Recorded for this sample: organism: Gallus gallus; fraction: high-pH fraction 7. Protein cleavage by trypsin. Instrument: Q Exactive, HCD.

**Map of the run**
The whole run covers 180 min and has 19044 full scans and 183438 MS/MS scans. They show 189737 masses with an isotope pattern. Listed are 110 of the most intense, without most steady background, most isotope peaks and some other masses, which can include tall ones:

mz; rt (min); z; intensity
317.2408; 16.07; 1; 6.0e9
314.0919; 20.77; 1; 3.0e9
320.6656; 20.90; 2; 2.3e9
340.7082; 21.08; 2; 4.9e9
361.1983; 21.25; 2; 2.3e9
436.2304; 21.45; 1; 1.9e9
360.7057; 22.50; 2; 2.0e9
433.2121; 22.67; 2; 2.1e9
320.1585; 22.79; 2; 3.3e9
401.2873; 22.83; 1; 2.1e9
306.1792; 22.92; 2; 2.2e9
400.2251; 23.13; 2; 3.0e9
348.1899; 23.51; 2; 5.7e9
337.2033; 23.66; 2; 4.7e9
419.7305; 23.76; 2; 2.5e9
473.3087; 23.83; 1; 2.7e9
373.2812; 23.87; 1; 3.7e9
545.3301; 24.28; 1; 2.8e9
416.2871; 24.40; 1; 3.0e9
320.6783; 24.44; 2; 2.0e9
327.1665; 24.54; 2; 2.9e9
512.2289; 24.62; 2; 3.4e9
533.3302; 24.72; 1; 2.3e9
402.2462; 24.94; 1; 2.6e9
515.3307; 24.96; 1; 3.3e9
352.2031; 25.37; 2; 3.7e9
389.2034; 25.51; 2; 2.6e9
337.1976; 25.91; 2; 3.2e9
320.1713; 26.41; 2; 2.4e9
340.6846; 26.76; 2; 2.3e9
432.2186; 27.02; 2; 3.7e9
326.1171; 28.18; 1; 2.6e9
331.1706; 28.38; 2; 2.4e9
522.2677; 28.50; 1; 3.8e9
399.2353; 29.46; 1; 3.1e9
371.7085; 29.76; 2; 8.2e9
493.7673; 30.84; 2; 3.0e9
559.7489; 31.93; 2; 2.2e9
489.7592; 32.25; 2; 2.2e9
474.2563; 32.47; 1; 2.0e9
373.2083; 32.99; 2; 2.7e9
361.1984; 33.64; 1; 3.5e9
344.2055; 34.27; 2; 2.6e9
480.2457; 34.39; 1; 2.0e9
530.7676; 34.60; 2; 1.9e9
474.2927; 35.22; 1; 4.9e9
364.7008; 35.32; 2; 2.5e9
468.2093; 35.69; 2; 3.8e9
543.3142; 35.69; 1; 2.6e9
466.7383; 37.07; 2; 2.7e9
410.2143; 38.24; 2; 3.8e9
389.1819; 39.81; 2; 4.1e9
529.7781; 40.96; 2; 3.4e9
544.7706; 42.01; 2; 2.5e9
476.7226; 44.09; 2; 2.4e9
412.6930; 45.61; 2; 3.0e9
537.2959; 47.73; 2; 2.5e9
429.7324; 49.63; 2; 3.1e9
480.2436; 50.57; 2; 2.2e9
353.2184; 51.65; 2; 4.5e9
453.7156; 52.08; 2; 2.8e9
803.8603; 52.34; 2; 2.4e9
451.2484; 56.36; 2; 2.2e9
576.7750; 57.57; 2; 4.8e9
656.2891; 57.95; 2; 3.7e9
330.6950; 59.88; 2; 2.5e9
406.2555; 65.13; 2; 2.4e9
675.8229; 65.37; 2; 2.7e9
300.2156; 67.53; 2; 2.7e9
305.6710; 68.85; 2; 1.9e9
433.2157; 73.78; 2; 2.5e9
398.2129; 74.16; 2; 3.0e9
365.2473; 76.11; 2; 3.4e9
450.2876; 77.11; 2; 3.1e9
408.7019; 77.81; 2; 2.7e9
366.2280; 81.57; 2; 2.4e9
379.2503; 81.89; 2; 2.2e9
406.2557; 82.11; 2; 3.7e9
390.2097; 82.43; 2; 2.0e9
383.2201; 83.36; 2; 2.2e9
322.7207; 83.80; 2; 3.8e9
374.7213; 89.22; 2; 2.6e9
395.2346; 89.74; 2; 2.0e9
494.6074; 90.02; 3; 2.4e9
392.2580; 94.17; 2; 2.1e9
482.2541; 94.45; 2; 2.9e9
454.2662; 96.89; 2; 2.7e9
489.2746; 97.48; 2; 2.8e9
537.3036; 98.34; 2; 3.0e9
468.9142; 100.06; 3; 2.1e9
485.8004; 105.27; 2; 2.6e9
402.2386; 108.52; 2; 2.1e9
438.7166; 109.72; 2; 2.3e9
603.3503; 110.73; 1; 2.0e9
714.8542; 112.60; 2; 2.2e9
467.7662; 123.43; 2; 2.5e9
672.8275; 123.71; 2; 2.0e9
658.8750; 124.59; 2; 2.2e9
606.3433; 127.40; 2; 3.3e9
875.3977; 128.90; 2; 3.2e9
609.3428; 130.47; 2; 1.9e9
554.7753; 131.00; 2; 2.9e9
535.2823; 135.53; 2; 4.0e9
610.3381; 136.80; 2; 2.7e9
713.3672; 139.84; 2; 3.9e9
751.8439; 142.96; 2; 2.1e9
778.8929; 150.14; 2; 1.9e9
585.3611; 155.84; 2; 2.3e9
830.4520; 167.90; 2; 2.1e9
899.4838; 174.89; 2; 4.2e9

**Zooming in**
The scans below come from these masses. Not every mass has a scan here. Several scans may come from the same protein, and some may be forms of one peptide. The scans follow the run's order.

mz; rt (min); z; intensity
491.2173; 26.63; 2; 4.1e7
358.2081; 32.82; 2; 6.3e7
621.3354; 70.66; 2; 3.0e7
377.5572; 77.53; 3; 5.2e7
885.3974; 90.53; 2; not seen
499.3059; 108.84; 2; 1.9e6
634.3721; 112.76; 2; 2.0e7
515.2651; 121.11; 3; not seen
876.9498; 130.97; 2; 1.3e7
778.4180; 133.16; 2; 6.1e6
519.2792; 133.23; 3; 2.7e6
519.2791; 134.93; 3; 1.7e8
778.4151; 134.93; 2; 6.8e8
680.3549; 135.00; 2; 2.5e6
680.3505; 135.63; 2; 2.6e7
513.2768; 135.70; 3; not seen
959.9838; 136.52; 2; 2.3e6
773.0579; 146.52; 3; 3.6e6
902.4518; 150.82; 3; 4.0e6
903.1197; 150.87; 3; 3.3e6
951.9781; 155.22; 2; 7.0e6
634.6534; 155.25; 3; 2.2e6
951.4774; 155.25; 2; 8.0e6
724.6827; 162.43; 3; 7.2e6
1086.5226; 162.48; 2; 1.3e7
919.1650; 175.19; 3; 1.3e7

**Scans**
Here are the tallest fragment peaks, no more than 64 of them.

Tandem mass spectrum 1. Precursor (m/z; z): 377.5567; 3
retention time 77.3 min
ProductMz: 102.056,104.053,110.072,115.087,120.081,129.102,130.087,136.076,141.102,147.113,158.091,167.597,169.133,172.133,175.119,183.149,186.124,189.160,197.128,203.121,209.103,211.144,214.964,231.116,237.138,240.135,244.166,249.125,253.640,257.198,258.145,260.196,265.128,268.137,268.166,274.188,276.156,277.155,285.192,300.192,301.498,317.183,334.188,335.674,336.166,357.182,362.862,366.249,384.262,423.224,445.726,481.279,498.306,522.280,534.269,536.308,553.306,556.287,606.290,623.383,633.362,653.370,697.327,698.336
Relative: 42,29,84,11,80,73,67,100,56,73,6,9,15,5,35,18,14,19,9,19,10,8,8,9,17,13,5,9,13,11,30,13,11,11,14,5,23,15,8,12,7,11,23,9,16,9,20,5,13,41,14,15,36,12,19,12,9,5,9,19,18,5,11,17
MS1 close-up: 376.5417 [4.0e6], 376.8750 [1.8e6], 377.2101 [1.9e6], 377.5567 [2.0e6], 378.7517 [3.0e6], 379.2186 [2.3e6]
First choice: K[+57.0215]VVNPLFEK - leaning, 75%; alternatively [+57.0215]-KVVNPLFEK - doubtful, 10%
Protein: Large ribosomal subunit protein eL8 (RPL7A, P32429)
Marked peaks, assuming the first:
102.06	E immonium
120.08	F immonium
129.10	y1-H2O
130.09	y1-NH3
147.11	y1
257.20	a2
258.15	y2-H2O
268.17	b2-NH3
276.16	y2
285.19	b2
317.18	y5^2
366.25	b3-H2O
384.26	b3
423.22	y3
481.28	b4-NH3
498.31	b4
536.31	y4
633.36	y5

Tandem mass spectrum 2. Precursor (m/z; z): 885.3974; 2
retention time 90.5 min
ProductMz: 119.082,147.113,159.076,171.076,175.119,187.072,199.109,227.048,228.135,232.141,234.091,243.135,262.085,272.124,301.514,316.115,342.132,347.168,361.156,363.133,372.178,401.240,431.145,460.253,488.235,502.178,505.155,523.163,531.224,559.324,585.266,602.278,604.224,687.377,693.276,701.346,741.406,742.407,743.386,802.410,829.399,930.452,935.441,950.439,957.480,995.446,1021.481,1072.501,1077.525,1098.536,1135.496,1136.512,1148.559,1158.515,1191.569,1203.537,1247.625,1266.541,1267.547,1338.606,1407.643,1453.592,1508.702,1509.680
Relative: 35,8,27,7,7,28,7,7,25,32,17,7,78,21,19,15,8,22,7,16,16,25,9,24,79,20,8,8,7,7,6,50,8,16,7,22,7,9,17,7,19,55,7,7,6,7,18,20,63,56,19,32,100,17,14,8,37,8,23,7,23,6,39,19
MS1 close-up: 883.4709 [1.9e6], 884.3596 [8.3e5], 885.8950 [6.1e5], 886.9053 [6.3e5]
First choice: TC[+57.0215]TC[+57.0215]VAFTQVNPEDK - confident, 99%
Protein: Large ribosomal subunit protein eL8 (RPL7A, P32429)
Marked peaks:
147.11	y1
228.14	int QV
234.09	a2
262.09	b2
342.13	int PED
361.16	int TC[+57.0215]V
363.13	b3
488.24	y4
505.16	b4-H2O
523.16	b4
602.28	y5
604.22	b5-H2O
693.28	b6
701.35	y6
829.40	y7
930.45	y8
1077.53	y9
1148.56	y10
1247.63	y11
1508.70	y13
Further peaks fit a co-eluting peptide: DAEDAMDAM[+15.9949]DGAVLDGR, 2+, precursor 884.36. Ions: y1 175.12, b2 187.07, y2 232.14, b3 316.12, y3 347.17, y4 460.25, b5 502.18, y5 559.32, y7 687.38, y8 802.41, y12 1266.54

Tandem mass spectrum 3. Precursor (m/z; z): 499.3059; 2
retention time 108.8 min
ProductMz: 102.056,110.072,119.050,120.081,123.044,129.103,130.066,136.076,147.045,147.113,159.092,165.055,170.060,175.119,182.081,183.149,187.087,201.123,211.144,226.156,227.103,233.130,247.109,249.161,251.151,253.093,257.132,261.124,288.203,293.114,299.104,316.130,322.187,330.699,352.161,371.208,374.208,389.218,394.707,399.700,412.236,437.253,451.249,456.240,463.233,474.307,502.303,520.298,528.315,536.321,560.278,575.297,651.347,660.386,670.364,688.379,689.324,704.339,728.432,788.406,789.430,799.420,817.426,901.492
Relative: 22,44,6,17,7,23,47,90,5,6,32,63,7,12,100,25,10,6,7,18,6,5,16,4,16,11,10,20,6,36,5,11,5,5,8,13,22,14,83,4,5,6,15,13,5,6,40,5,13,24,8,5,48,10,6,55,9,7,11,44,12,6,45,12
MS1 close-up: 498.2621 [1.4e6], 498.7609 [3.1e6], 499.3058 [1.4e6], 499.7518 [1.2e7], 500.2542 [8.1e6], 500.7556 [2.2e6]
First choice: GVISLPVGGAK - tentative, 45%
Protein: Putative RNA-binding protein 15B (RBM15B, A0A8V1A818), if the peptide is right
Marked peaks:
129.10	a2
147.11	y1
201.12	y2-NH3
528.32	y6
728.43	y8

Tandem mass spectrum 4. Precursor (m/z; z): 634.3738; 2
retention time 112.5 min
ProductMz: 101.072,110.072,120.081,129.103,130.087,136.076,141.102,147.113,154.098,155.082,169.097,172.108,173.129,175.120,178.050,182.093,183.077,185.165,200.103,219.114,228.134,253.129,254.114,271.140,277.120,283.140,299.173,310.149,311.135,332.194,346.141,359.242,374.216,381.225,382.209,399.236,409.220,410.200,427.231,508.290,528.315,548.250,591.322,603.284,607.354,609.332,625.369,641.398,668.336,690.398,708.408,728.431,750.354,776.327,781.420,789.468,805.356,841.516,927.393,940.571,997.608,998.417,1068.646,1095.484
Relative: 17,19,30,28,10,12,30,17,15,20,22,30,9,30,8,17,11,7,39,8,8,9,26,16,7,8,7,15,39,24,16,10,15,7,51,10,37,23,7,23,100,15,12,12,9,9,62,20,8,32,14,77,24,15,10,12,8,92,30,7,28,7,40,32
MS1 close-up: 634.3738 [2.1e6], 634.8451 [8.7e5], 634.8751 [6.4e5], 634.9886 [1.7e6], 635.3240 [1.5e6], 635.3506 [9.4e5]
First choice: QAAGVISLPVGGAK - confident, 99%
Protein: Putative RNA-binding protein 15B (RBM15B, A0A8V1A818)
Marked peaks:
101.07	a1
129.10	y1-H2O
130.09	y1-NH3
147.11	y1
172.11	a2
182.09	b2-H2O
183.08	b2-NH3
200.10	b2
228.13	int AGV
253.13	b3-H2O
254.11	b3-NH3
271.14	b3
299.17	int AAGV
310.15	b4-H2O
311.14	b4-NH3
332.19	y4
382.21	int PVGGA
399.24	a5
409.22	b5-H2O
410.20	b5-NH3
427.23	b5
528.32	y6
609.33	b7-H2O
625.37	p-H2O^2
641.40	y7
728.43	y8
841.52	y9
997.61	y11
1068.65	y12

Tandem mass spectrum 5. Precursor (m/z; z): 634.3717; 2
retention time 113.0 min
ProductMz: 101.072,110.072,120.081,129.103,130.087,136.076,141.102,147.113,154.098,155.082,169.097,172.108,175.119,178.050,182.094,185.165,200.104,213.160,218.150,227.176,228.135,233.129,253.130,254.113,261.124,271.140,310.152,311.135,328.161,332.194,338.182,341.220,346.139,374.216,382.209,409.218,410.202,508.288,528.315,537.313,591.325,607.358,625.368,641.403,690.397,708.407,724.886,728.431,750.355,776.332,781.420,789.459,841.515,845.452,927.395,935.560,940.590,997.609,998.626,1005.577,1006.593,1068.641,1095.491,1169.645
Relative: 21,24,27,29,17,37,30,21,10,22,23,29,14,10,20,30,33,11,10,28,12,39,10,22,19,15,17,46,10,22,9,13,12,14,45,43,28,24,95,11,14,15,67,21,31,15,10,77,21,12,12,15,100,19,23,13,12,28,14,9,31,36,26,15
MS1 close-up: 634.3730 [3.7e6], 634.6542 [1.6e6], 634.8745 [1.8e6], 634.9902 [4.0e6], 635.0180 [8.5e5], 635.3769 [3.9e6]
The same precursor as scan 4. Shared peaks include scan 4's y1, y4, y6, y7, y8, y9, y11 and y12.
First choice: QAAGVISLPVGGAK - confident, 99%
Protein: Putative RNA-binding protein 15B (RBM15B, A0A8V1A818)
Marked peaks:
101.07	a1
129.10	y1-H2O
130.09	y1-NH3
147.11	y1
172.11	a2
182.09	b2-H2O
185.17	int VI-CO
200.10	b2
213.16	int VI
218.15	y2
228.14	int AGV
253.13	b3-H2O
254.11	b3-NH3
271.14	b3
310.15	b4-H2O
311.14	b4-NH3
328.16	b4
332.19	y4
341.22	int AGVI
382.21	int PVGGA
409.22	b5-H2O
410.20	b5-NH3
528.32	y6
625.37	p-H2O^2
641.40	y7
728.43	y8
841.52	y9
940.59	y10
997.61	y11
1068.64	y12

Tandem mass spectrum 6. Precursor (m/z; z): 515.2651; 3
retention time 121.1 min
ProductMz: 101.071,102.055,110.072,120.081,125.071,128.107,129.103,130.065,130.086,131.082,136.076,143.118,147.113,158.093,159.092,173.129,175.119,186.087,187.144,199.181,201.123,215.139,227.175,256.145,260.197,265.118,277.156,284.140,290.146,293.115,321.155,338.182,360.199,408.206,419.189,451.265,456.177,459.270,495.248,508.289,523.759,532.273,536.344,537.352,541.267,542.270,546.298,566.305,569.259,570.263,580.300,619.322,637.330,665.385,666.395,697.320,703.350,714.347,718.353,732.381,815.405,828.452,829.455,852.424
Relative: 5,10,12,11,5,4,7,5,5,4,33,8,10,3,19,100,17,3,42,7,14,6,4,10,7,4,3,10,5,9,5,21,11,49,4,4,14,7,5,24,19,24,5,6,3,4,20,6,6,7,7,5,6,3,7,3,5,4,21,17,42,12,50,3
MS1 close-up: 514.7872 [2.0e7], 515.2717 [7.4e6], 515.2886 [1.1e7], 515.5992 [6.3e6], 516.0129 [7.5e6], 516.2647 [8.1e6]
First choice: unassigned

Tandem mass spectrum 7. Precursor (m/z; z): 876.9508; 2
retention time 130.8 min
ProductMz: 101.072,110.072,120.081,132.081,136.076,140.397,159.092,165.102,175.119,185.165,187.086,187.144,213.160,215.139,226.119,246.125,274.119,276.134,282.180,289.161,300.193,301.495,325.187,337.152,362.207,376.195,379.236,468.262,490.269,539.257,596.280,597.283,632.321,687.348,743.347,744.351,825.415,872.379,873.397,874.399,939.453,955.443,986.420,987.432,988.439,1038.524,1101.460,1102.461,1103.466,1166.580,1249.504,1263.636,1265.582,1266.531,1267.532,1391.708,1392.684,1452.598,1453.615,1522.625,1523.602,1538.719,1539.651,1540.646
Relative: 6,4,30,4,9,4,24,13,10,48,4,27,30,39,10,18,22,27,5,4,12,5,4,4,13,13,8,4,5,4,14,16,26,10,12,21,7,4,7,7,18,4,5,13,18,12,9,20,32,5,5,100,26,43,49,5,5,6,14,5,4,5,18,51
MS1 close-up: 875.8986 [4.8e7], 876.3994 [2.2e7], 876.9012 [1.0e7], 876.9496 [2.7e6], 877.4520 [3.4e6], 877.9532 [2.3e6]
First choice: TLFQPQVNSYESLAR - confident, 99%
Protein: SEC24 homolog D, COPII coat complex component (SEC24D, A0A8V0XSA6)
Marked peaks:
101.07	Q immonium
120.08	F immonium
136.08	Y immonium
175.12	y1
187.14	a2
215.14	b2
325.19	int PQV
362.21	b3
490.27	b4
632.32	y11^2
687.35	y12-H2O^2
825.42	y7
939.45	y8
1038.52	y9
1166.58	y10
1263.64	y11
1391.71	y12
Further peaks fit a co-eluting peptide: LVSWYDNEFGYSNR, 2+, precursor 875.40. Ions: b2 213.16, y2 289.16, b3 300.19, y3 376.20, y4 539.26, y5 596.28, y6 743.35, y9 1101.46

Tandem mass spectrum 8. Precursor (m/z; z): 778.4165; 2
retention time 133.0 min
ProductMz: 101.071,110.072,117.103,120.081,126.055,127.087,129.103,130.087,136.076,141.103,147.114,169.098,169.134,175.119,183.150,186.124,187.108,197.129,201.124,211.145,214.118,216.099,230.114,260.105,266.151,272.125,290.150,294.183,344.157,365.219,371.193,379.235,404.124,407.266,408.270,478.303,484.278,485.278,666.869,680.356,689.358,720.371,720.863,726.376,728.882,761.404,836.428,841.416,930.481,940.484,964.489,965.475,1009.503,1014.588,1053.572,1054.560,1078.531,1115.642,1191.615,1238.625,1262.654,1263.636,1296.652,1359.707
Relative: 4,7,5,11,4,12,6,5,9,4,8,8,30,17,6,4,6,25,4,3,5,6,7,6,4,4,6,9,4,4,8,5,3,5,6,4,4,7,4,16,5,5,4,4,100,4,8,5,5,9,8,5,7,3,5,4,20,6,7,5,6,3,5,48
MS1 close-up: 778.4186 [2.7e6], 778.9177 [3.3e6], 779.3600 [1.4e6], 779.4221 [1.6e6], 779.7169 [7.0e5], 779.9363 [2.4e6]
First choice: VPPAINQFSQALDR - confident, 99%
Protein: Large ribosomal subunit protein eL8 (RPL7A, P32429)
Marked peaks:
101.07	Q immonium
120.08	F immonium
141.10	int PA-CO
169.10	int PA
169.13	a2
175.12	y1
197.13	b2
216.10	int SQ
266.15	int PPA
290.15	y2
294.18	b3
365.22	b4
379.24	int PPAI
478.30	b5
680.36	y12^2
689.36	y6
720.37	y13-NH3^2
728.88	y13^2
836.43	y7
964.49	y8
1078.53	y9
1191.62	y10
1262.65	y11
1359.71	y12

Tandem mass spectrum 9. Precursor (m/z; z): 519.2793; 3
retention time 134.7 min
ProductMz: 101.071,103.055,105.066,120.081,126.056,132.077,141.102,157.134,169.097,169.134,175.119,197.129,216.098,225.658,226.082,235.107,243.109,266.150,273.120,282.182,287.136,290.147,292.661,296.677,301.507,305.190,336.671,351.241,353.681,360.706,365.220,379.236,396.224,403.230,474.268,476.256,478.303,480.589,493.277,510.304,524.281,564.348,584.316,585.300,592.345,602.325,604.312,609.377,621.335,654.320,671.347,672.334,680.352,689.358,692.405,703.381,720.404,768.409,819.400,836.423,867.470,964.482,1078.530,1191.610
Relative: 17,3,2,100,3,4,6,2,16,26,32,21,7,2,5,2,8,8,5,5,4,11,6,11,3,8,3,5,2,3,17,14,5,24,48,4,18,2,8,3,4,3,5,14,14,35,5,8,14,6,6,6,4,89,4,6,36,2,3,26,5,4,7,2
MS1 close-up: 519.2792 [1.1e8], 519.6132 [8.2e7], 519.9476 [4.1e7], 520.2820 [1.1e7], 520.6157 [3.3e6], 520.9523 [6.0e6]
The same neutral mass as scan 8, in a different charge state, but 2 min later. Shared peaks include that scan's y1, y2, y6, y7, y8, y9, y10 and y12^2.
First choice: VPPAINQFSQALDR - confident, 98%
Protein: Large ribosomal subunit protein eL8 (RPL7A, P32429)
Marked peaks:
101.07	Q immonium
120.08	F immonium
141.10	int PA-CO
169.10	int PA
169.13	a2
175.12	y1
197.13	b2
216.10	int SQ
235.11	int FS
243.11	int NQ
266.15	int PPA
273.12	y2-NH3
282.18	int PAI
287.14	int SQA
290.15	y2
292.66	y5-H2O^2
336.67	y6-NH3^2
365.22	b4
379.24	int PPAI
396.22	int PAIN
403.23	y3
474.27	y4
478.30	b5
493.28	int PPAIN
524.28	int PAINQ
564.35	a6
584.32	y5-H2O
585.30	y5-NH3
592.35	b6
602.33	y5
621.34	int PPAINQ
671.35	y6-H2O
672.33	y6-NH3
680.35	y12^2
689.36	y6
692.41	a7
703.38	b7-NH3
720.40	b7
819.40	y7-NH3
836.42	y7
867.47	b8
964.48	y8
1078.53	y9
1191.61	y10

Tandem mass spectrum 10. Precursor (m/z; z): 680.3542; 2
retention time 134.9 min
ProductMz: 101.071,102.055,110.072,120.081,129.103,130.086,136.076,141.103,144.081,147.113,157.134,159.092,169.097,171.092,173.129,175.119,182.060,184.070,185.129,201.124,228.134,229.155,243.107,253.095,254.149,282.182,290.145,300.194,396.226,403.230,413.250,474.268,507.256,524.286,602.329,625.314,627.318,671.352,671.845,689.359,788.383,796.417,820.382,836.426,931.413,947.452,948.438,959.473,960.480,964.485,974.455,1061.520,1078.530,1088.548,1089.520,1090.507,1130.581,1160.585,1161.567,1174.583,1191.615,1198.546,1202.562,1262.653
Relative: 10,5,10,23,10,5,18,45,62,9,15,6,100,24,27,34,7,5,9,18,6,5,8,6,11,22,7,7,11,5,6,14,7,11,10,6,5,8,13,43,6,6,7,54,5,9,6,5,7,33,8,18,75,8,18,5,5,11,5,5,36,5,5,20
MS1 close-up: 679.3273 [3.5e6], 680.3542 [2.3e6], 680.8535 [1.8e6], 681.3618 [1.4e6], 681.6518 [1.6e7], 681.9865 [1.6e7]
Relative to scan 9, the neutral mass is about 196.12 Da lighter. Shared peaks include scan 9's y3, y4, y5, y6, y7, y8, y9 and y10. Moved by the same mass: that scan's b4 to 169.10 (b2 here), b5 to 282.18 (b3 here), b6 to 396.23 (b4 here), b7 to 524.29 (b5 here), b8 to 671.35 (b6 here).
First choice: PAINQFSQALDR - confident, 99%
Protein: Large ribosomal subunit protein eL8 (RPL7A, P32429)
Marked peaks:
101.07	Q immonium
120.08	F immonium
141.10	a2
157.13	int AI-CO
169.10	b2
175.12	y1
185.13	int AI
228.13	int IN
243.11	int NQ
282.18	b3
290.15	y2
396.23	b4
403.23	y3
474.27	y4
507.26	b5-NH3
524.29	b5
602.33	y5
671.35	b6
671.85	p-NH3^2
689.36	y6
836.43	y7
947.45	y8-NH3
964.49	y8
1078.53	y9
1174.58	y10-NH3
1191.62	y10
1262.65	y11

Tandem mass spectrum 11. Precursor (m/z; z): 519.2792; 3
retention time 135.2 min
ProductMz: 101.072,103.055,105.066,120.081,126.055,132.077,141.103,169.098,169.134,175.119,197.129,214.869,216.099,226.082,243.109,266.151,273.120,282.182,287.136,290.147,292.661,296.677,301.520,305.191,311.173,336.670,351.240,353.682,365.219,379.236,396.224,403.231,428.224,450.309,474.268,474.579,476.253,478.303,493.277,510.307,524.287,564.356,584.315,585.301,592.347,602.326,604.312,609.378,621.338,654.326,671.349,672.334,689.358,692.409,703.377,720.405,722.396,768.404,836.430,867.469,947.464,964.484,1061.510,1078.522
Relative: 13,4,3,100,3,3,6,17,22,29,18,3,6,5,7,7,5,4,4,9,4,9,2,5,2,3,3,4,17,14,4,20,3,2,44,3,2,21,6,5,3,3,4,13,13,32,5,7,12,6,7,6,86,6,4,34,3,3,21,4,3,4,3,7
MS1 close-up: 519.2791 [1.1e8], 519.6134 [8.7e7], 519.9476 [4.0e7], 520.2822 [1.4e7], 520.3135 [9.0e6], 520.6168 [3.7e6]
Same precursor as scan 9. Recurring here: that scan's y2, y3, y4, y5, y6, y7, y8 and y9.
First choice: VPPAINQFSQALDR - confident, 99%
Protein: Large ribosomal subunit protein eL8 (RPL7A, P32429)
Marked peaks:
101.07	Q immonium
120.08	F immonium
141.10	int PA-CO
169.10	int PA
169.13	a2
175.12	y1
197.13	b2
216.10	int SQ
243.11	int NQ
266.15	int PPA
273.12	y2-NH3
282.18	int PAI
287.14	int SQA
290.15	y2
292.66	y5-H2O^2
336.67	y6-NH3^2
365.22	b4
379.24	int PPAI
396.22	int PAIN
403.23	y3
450.31	a5
474.27	y4
478.30	b5
493.28	int PPAIN
524.29	int PAINQ
564.36	a6
584.32	y5-H2O
585.30	y5-NH3
592.35	b6
602.33	y5
621.34	int PPAINQ
671.35	y6-H2O
672.33	y6-NH3
689.36	y6
692.41	a7
703.38	b7-NH3
720.41	b7
836.43	y7
867.47	b8
947.46	y8-NH3
964.48	y8
1061.51	y9-NH3
1078.52	y9

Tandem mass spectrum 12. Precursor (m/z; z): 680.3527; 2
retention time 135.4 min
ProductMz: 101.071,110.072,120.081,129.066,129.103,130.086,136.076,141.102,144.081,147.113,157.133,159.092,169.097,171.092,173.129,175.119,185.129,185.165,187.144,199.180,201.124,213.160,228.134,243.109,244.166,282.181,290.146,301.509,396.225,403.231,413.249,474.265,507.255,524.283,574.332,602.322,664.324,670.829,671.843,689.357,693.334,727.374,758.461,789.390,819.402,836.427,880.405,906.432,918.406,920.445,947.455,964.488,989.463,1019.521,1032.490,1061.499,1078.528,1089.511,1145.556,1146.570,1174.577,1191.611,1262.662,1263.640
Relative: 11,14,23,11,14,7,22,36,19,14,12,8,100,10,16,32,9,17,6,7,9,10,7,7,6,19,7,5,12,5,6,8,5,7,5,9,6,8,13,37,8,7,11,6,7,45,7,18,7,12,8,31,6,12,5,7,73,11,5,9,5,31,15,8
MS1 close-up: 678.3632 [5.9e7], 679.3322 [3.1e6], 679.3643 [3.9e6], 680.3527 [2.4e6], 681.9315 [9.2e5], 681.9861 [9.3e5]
Same precursor as scan 10. Shared peaks include scan 10's y3, y4, y5, y6, y7, y8, y9 and y10.
First choice: PAINQFSQALDR - confident, 99%
Protein: Large ribosomal subunit protein eL8 (RPL7A, P32429)
Marked peaks:
101.07	Q immonium
120.08	F immonium
141.10	a2
157.13	int AI-CO
169.10	b2
175.12	y1
185.13	int AI
228.13	int IN
243.11	int NQ
282.18	b3
290.15	y2
396.23	b4
403.23	y3
474.27	y4
507.26	b5-NH3
524.28	b5
602.32	y5
671.84	p-NH3^2
689.36	y6
819.40	y7-NH3
836.43	y7
947.46	y8-NH3
964.49	y8
1061.50	y9-NH3
1078.53	y9
1174.58	y10-NH3
1191.61	y10

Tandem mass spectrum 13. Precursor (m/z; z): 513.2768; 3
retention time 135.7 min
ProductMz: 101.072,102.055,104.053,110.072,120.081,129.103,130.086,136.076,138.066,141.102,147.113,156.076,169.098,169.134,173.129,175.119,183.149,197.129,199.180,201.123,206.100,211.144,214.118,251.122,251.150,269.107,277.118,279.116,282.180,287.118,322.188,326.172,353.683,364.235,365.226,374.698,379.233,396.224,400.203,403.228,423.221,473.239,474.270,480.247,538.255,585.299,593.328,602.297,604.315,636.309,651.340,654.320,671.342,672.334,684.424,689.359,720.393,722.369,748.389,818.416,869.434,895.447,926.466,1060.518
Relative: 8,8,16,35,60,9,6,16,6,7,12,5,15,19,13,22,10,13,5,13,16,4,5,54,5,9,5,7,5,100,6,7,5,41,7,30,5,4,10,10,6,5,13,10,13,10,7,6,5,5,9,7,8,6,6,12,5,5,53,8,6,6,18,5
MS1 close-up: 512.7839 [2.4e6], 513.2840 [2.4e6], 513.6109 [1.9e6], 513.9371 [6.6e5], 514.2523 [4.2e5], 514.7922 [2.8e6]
Against scan 11, this peptide measures about 18.01 Da lighter. Shared peaks include scan 11's b2, b7, y1, y3 and y4. Shifted by that mass: that scan's y6 to 671.34, y7 to 818.42, y9 to 1060.52.
First choice: VPPAINQFS[-18.0106]QALDR - leaning, 70%
Protein: Large ribosomal subunit protein eL8 (RPL7A, P32429), if the peptide is right
Marked peaks:
101.07	Q immonium
120.08	F immonium
169.13	a2
175.12	y1
197.13	b2
282.18	int PAI
379.23	int PPAI
396.22	int PAIN
403.23	y3
474.27	y4
585.30	y5-NH3
654.32	y6-NH3
671.34	y6
720.39	b7
818.42	y7
1060.52	y9

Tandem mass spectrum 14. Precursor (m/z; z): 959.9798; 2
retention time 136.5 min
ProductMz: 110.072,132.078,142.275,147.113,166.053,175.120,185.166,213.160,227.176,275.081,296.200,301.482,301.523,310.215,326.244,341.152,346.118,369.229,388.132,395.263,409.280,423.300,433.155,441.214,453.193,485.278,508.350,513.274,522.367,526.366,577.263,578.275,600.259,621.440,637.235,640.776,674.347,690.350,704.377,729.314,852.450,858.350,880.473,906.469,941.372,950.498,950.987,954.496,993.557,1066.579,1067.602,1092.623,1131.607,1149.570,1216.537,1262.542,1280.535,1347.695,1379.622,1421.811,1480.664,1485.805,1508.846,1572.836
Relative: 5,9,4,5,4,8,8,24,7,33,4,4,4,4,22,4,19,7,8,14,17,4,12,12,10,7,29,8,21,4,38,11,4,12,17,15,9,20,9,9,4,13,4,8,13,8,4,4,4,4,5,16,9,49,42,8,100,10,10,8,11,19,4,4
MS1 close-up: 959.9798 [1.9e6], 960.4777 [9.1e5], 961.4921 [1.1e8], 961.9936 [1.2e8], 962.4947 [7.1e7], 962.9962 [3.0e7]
First choice: NC[+57.0215]ASPSAVSQLILPDAM[+15.9949]K at M+1 - leaning, 65%
Protein: SEC24 homolog D, COPII coat complex component (SEC24D, A0A8V0XSA6), if the peptide is right
Marked peaks:
147.11	y1
275.08	b2
346.12	b3
433.16	b4
577.26	y5
690.35	y6
1131.61	y10
1421.81	y14-CH4SO
1485.81	y14
1572.84	y15

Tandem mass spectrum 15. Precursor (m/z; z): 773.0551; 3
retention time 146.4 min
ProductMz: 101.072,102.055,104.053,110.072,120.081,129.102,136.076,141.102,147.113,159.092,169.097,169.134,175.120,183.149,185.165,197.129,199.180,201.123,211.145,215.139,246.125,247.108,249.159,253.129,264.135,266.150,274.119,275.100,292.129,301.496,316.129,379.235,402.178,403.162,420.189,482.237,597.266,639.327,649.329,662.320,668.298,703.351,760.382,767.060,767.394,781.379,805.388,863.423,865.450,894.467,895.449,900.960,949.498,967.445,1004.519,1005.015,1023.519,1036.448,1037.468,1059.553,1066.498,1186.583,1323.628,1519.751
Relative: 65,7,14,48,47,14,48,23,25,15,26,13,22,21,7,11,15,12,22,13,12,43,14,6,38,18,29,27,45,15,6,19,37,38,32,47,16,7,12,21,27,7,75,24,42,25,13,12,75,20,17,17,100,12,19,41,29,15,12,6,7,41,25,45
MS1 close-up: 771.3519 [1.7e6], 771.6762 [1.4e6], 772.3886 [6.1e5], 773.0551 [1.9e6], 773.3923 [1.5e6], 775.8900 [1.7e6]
First choice: QYQPAPLPVHYELLADGYSR - confident, 99%
Protein: Putative RNA-binding protein 15B (RBM15B, A0A8V1A818)
Marked peaks:
101.07	a1
102.06	E immonium
110.07	H immonium
136.08	Y immonium
141.10	int PA-CO
169.10	int PA
169.13	int PV-CO
175.12	y1
183.15	int PL-CO
197.13	int PV
211.15	int PL
264.14	a2
266.15	int PAP
274.12	b2-H2O
275.10	b2-NH3
292.13	b2
379.24	int PAPL
402.18	b3-H2O
403.16	b3-NH3
420.19	b3
482.24	y4
597.27	y5
639.33	b11-NH3^2
662.32	y11^2
668.30	y6
703.35	b12-H2O^2
760.38	y13^2
767.06	p-H2O^3
767.39	p-NH3^3
781.38	y7
865.45	y15^2
894.47	y8
900.96	y16^2
949.50	y17^2
1004.52	y18-H2O^2
1005.02	y18-NH3^2
1023.52	y9
1186.58	y10
1323.63	y11
1519.75	y13

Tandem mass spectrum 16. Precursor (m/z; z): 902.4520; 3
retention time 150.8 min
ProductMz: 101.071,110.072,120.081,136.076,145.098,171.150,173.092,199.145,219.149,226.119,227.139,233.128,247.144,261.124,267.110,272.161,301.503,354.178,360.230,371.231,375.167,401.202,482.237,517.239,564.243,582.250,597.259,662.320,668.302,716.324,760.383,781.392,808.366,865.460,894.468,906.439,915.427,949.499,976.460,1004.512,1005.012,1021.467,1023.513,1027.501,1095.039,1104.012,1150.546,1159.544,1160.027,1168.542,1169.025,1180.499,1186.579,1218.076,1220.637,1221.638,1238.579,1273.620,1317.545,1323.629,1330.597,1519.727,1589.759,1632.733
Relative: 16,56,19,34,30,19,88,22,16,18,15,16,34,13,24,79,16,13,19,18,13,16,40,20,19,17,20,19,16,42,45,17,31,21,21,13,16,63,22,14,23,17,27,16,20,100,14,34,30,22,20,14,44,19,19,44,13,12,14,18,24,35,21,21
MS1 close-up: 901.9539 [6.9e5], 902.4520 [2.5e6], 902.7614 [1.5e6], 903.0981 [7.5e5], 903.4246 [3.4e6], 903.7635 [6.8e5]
Compared with scan 15, this peptide measures about 388.19 Da heavier. The peaks in common include scan 15's y7, y8, y9, y11, y11^2, y13, y15^2 and y17^2. Shifted by that mass, divided by the ion's charge: that scan's b3 to 808.37 (b6 here), y16^2 to 1095.04 (y19^2 here).
First choice: YPQQYQPAPLPVHYELLADGYSR - confident, 99%
Protein: Putative RNA-binding protein 15B (RBM15B, A0A8V1A818)
Marked peaks:
101.07	Q immonium
110.07	H immonium
136.08	Y immonium
226.12	int PQ
233.13	a2
261.12	b2
354.18	int PQQ
482.24	y4
517.24	b4
597.26	y5
662.32	y11^2
668.30	y6
760.38	b13^2
781.39	y7
808.37	b6
865.46	y15^2
894.47	y8
906.44	b15^2
949.50	y17^2
976.46	b8
1004.51	y18-H2O^2
1005.01	y18-NH3^2
1023.51	y9
1095.04	y19^2
1168.54	y10-H2O
1186.58	b10
1323.63	y11
1519.73	y13

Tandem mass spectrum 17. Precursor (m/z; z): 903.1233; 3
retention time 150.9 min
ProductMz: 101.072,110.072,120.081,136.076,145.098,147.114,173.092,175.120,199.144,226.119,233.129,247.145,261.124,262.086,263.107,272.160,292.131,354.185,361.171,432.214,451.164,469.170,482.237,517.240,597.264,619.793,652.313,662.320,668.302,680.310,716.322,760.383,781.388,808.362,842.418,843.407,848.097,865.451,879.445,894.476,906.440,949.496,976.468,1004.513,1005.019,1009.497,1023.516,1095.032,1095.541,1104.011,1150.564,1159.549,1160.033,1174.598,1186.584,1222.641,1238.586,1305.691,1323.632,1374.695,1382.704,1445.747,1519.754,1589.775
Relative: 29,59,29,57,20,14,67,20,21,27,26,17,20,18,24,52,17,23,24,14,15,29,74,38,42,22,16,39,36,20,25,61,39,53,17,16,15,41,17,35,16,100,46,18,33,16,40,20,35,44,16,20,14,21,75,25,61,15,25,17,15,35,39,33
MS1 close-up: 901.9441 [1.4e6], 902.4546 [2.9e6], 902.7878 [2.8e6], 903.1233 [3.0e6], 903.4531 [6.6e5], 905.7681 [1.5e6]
First choice: YPQQYQPAPLPVHYELLADGYSR at M+2 - confident, 99%
Protein: Putative RNA-binding protein 15B (RBM15B, A0A8V1A818)
Marked peaks:
101.07	Q immonium
110.07	H immonium
136.08	Y immonium
175.12	y1
226.12	int PQ
233.13	a2
261.12	b2
292.13	int QY
482.24	y4
517.24	b4
597.26	y5
652.31	a5
662.32	y11^2
668.30	y6
680.31	b5
760.38	b13^2
781.39	y7
808.36	b6
848.10	y22^3
865.45	y15^2
894.48	y8
906.44	b15^2
949.50	y17^2
976.47	b8
1004.51	y18-H2O^2
1005.02	y18-NH3^2
1023.52	y9
1150.56	y20-NH3^2
1186.58	b10
1323.63	y11
1382.70	b12
1519.75	b13

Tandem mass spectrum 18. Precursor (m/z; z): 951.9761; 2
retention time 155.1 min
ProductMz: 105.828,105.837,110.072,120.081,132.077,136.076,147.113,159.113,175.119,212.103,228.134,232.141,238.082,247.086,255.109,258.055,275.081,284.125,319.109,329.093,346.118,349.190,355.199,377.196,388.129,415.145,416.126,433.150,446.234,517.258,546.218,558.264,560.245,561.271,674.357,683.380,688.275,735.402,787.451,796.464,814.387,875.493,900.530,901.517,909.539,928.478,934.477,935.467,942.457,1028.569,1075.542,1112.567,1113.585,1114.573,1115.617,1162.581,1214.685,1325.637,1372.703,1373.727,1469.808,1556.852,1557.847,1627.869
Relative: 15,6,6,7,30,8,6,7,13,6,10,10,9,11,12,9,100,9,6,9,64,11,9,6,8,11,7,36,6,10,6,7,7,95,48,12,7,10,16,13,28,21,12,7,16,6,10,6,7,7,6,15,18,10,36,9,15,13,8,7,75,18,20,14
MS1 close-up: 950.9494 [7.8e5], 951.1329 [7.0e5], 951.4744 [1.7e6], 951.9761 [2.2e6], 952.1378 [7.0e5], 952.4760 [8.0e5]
First choice: NC[+57.0215]ASPSAVSQLILPDAMK at M+1 - confident, 99%
Protein: SEC24 homolog D, COPII coat complex component (SEC24D, A0A8V0XSA6)
Marked peaks:
147.11	y1
247.09	a2
258.06	b2-NH3
275.08	b2
284.13	int PDA
319.11	int C[+57.0215]AS
329.09	b3-NH3
346.12	b3
349.19	y3
355.20	int PSAV
415.15	b4-H2O
416.13	b4-NH3
433.15	b4
561.27	y5
674.36	y6
688.28	b7
735.40	y14^2
787.45	y7
900.53	y8
1028.57	y9
1115.62	y10
1214.69	y11
1469.81	y14
1556.85	y15
1557.85	y15+i
1627.87	y16

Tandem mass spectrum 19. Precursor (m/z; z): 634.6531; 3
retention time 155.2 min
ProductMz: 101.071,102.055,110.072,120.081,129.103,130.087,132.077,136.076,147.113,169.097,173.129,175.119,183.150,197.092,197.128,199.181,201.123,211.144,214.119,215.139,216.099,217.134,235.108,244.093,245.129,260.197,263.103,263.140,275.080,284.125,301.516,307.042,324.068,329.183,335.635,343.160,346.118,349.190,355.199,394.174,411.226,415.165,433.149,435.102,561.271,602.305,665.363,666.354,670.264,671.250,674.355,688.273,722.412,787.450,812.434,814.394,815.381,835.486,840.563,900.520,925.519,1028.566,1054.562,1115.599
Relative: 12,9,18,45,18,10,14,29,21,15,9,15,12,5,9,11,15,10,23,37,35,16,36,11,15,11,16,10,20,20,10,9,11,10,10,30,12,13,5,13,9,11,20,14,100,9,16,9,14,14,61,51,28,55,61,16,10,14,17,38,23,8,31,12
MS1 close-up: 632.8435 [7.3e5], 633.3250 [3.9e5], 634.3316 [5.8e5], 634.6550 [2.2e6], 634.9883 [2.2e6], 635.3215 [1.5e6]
First choice: NC[+57.0215]ASPSAVSQLILPDAMK - confident, 99%
Protein: SEC24 homolog D, COPII coat complex component (SEC24D, A0A8V0XSA6)
Marked peaks:
101.07	Q immonium
129.10	y1-H2O
130.09	y1-NH3
147.11	y1
275.08	b2
284.13	int PDA
329.18	int SQL
343.16	int ASPS
346.12	b3
349.19	y3
355.20	int PSAV
415.17	int PDAM
433.15	b4
561.27	y5
670.26	b7-H2O
671.25	b7-NH3
674.36	y6
688.27	b7
900.52	y8

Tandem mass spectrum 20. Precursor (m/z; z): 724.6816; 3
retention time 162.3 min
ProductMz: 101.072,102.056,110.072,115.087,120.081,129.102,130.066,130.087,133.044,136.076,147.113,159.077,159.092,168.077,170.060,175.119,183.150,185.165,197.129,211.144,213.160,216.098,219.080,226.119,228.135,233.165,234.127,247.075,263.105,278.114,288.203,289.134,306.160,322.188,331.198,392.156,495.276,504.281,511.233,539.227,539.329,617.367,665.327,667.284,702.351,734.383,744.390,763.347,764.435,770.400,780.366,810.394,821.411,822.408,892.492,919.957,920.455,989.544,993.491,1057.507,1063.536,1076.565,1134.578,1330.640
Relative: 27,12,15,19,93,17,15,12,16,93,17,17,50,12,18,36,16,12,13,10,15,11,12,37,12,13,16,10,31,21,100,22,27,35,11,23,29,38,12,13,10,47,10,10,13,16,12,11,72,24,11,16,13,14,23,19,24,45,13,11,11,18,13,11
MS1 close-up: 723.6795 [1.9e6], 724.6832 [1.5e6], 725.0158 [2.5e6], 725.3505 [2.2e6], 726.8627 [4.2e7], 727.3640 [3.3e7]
First choice: YNNFQLNSDSPQFLTDLR - confident, 99%
Protein: SEC24 homolog D, COPII coat complex component (SEC24D, A0A8V0XSA6)
Marked peaks:
101.07	Q immonium
120.08	F immonium
136.08	Y immonium
175.12	y1
226.12	int PQ
228.14	int LN
278.11	b2
288.20	y2
392.16	b3
495.28	y8^2
504.28	y4
511.23	a4
539.23	b4
617.37	y5
667.28	b5
702.35	int PQFLTD
763.35	b6-NH3
764.44	y6
780.37	b6
892.49	y7
989.54	y8
1076.57	y9

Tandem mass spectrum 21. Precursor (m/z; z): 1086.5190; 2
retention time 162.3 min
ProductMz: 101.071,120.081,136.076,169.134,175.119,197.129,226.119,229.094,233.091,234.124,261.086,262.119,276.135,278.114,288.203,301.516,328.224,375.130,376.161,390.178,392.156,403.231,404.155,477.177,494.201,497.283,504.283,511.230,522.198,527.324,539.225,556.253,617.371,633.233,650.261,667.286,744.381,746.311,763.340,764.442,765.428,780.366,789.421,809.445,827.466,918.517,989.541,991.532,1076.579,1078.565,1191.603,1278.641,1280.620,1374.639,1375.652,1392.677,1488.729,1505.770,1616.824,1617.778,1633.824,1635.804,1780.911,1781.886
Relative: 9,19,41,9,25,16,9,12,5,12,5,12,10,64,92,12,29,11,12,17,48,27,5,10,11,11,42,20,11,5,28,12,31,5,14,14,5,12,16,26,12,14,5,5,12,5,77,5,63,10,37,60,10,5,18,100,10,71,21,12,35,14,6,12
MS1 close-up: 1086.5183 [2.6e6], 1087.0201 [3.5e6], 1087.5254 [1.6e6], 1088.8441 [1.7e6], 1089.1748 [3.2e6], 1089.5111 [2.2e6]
Same neutral mass as scan 20, in a different charge state and at about the same time. Shared peaks include that scan's b6, y1, y2, y4, y5, y6, y8 and y9.
First choice: YNNFQLNSDSPQFLTDLR - confident, 99%
Protein: SEC24 homolog D, COPII coat complex component (SEC24D, A0A8V0XSA6)
Marked peaks:
101.07	Q immonium
120.08	F immonium
136.08	Y immonium
175.12	y1
226.12	int PQ
229.09	int NN
234.12	int NF-CO
261.09	b2-NH3
262.12	int NF
276.14	int FQ
278.11	b2
288.20	y2
375.13	b3-NH3
376.16	int NNF
390.18	int NFQ
392.16	b3
403.23	y3
504.28	y4
511.23	a4
522.20	b4-NH3
539.23	b4
617.37	y5
650.26	b5-NH3
667.29	b5
744.38	y13-H2O^2
763.34	b6-NH3
764.44	y6
780.37	b6
989.54	y8
1076.58	y9
1191.60	y10
1278.64	y11
1375.65	y12-NH3
1392.68	y12
1488.73	y13-NH3
1505.77	y13
1633.82	y14
1780.91	y15

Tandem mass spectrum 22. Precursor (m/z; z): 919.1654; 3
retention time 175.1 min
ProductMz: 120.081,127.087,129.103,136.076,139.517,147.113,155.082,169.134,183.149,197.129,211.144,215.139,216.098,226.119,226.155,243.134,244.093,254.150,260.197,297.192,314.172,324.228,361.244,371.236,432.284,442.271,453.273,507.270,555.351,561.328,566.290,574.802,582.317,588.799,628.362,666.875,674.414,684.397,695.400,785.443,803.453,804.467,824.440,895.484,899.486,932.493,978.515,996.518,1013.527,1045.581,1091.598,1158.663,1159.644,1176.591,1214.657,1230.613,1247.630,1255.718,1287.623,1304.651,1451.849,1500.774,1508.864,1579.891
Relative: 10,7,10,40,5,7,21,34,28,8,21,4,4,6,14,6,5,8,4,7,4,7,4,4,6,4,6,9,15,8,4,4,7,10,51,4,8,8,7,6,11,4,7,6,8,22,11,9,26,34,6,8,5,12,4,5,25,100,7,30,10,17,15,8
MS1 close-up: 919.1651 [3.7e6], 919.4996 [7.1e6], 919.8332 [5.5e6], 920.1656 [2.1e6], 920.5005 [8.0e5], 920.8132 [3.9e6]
First choice: KLEAIETNNYAGPVPILEEIEATIK - confident, 99%
Protein: Gamma-glutamylcyclotransferase (GGCT, A0A8V0YXP4)
Marked peaks:
127.09	int GP-CO
129.10	y1-H2O
136.08	Y immonium
147.11	y1
155.08	int GP
169.13	int PV-CO
183.15	int PI-CO
197.13	int PV
211.14	int PI
215.14	int TI
216.10	int TN
226.12	int AGP
243.13	int LE
254.15	int GPV
260.20	y2
314.17	int LEA
324.23	int PIL
361.24	y3
432.28	y4
442.27	b4
453.27	int PILE
507.27	b9^2
555.35	b5
561.33	y5
582.32	int PILEE
588.80	b10^2
628.36	y11^2
674.41	y6
684.40	b6
695.40	int PILEEI
785.44	b7
803.45	y7
899.49	b8
932.49	y8
1013.53	b9
1045.58	y9
1158.66	y10
1176.59	b10
1230.61	b11-NH3
1247.63	b11
1255.72	y11
1287.62	b12-NH3
1304.65	b12
1451.85	y13
1500.77	b14
1508.86	y14
1579.89	y15

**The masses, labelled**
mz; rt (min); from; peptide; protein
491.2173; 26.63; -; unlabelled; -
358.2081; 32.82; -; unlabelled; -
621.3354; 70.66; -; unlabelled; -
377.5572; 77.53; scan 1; K[+57.0215]VVNPLFEK (site uncertain); RPL7A
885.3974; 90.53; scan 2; TC[+57.0215]TC[+57.0215]VAFTQVNPEDK; RPL7A
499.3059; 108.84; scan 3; GVISLPVGGAK (only a guess); RBM15B, if the peptide is right
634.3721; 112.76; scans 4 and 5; QAAGVISLPVGGAK; RBM15B
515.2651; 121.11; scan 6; unlabelled; -
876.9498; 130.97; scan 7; TLFQPQVNSYESLAR; SEC24D
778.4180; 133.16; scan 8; VPPAINQFSQALDR; RPL7A
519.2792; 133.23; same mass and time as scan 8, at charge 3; VPPAINQFSQALDR; RPL7A
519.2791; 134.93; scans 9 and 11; VPPAINQFSQALDR; RPL7A
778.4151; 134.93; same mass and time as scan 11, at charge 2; VPPAINQFSQALDR; RPL7A
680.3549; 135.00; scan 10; PAINQFSQALDR; RPL7A
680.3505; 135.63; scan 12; PAINQFSQALDR; RPL7A
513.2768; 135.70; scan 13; VPPAINQFS[-18.0106]QALDR (uncertain); RPL7A, if the peptide is right
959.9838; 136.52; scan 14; NC[+57.0215]ASPSAVSQLILPDAM[+15.9949]K at M+1 (uncertain); SEC24D, if the peptide is right
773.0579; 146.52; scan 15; QYQPAPLPVHYELLADGYSR; RBM15B
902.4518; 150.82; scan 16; YPQQYQPAPLPVHYELLADGYSR; RBM15B
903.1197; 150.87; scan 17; YPQQYQPAPLPVHYELLADGYSR at M+2; RBM15B
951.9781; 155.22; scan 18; NC[+57.0215]ASPSAVSQLILPDAMK at M+1; SEC24D
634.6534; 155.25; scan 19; NC[+57.0215]ASPSAVSQLILPDAMK; SEC24D
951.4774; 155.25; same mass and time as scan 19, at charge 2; NC[+57.0215]ASPSAVSQLILPDAMK; SEC24D
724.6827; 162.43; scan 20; YNNFQLNSDSPQFLTDLR; SEC24D
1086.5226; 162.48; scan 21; YNNFQLNSDSPQFLTDLR; SEC24D
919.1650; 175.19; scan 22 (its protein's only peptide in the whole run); KLEAIETNNYAGPVPILEEIEATIK; GGCT (rests on one peptide)

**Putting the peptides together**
- Scans 1, 2, 8, 9, 10, 11 and 12: 4 peptides of Large ribosomal subunit protein eL8 (RPL7A, P32429). These scans cover residues 26-34, 76-89 and 198-212 of its 266 residues. Scan 13 may belong here too.
- Scans 4, 5, 15, 16 and 17: 3 peptides of Putative RNA-binding protein 15B (RBM15B, A0A8V1A818). These scans cover residues 528-550 and 857-870 of its 915 residues. Scan 3 may belong here too.
- Scans 7, 18, 19, 20 and 21: 3 peptides of SEC24 homolog D, COPII coat complex component (SEC24D, A0A8V0XSA6). These scans cover residues 615-629, 667-684 and 829-846 of its 1038 residues. Scan 14 may belong here too.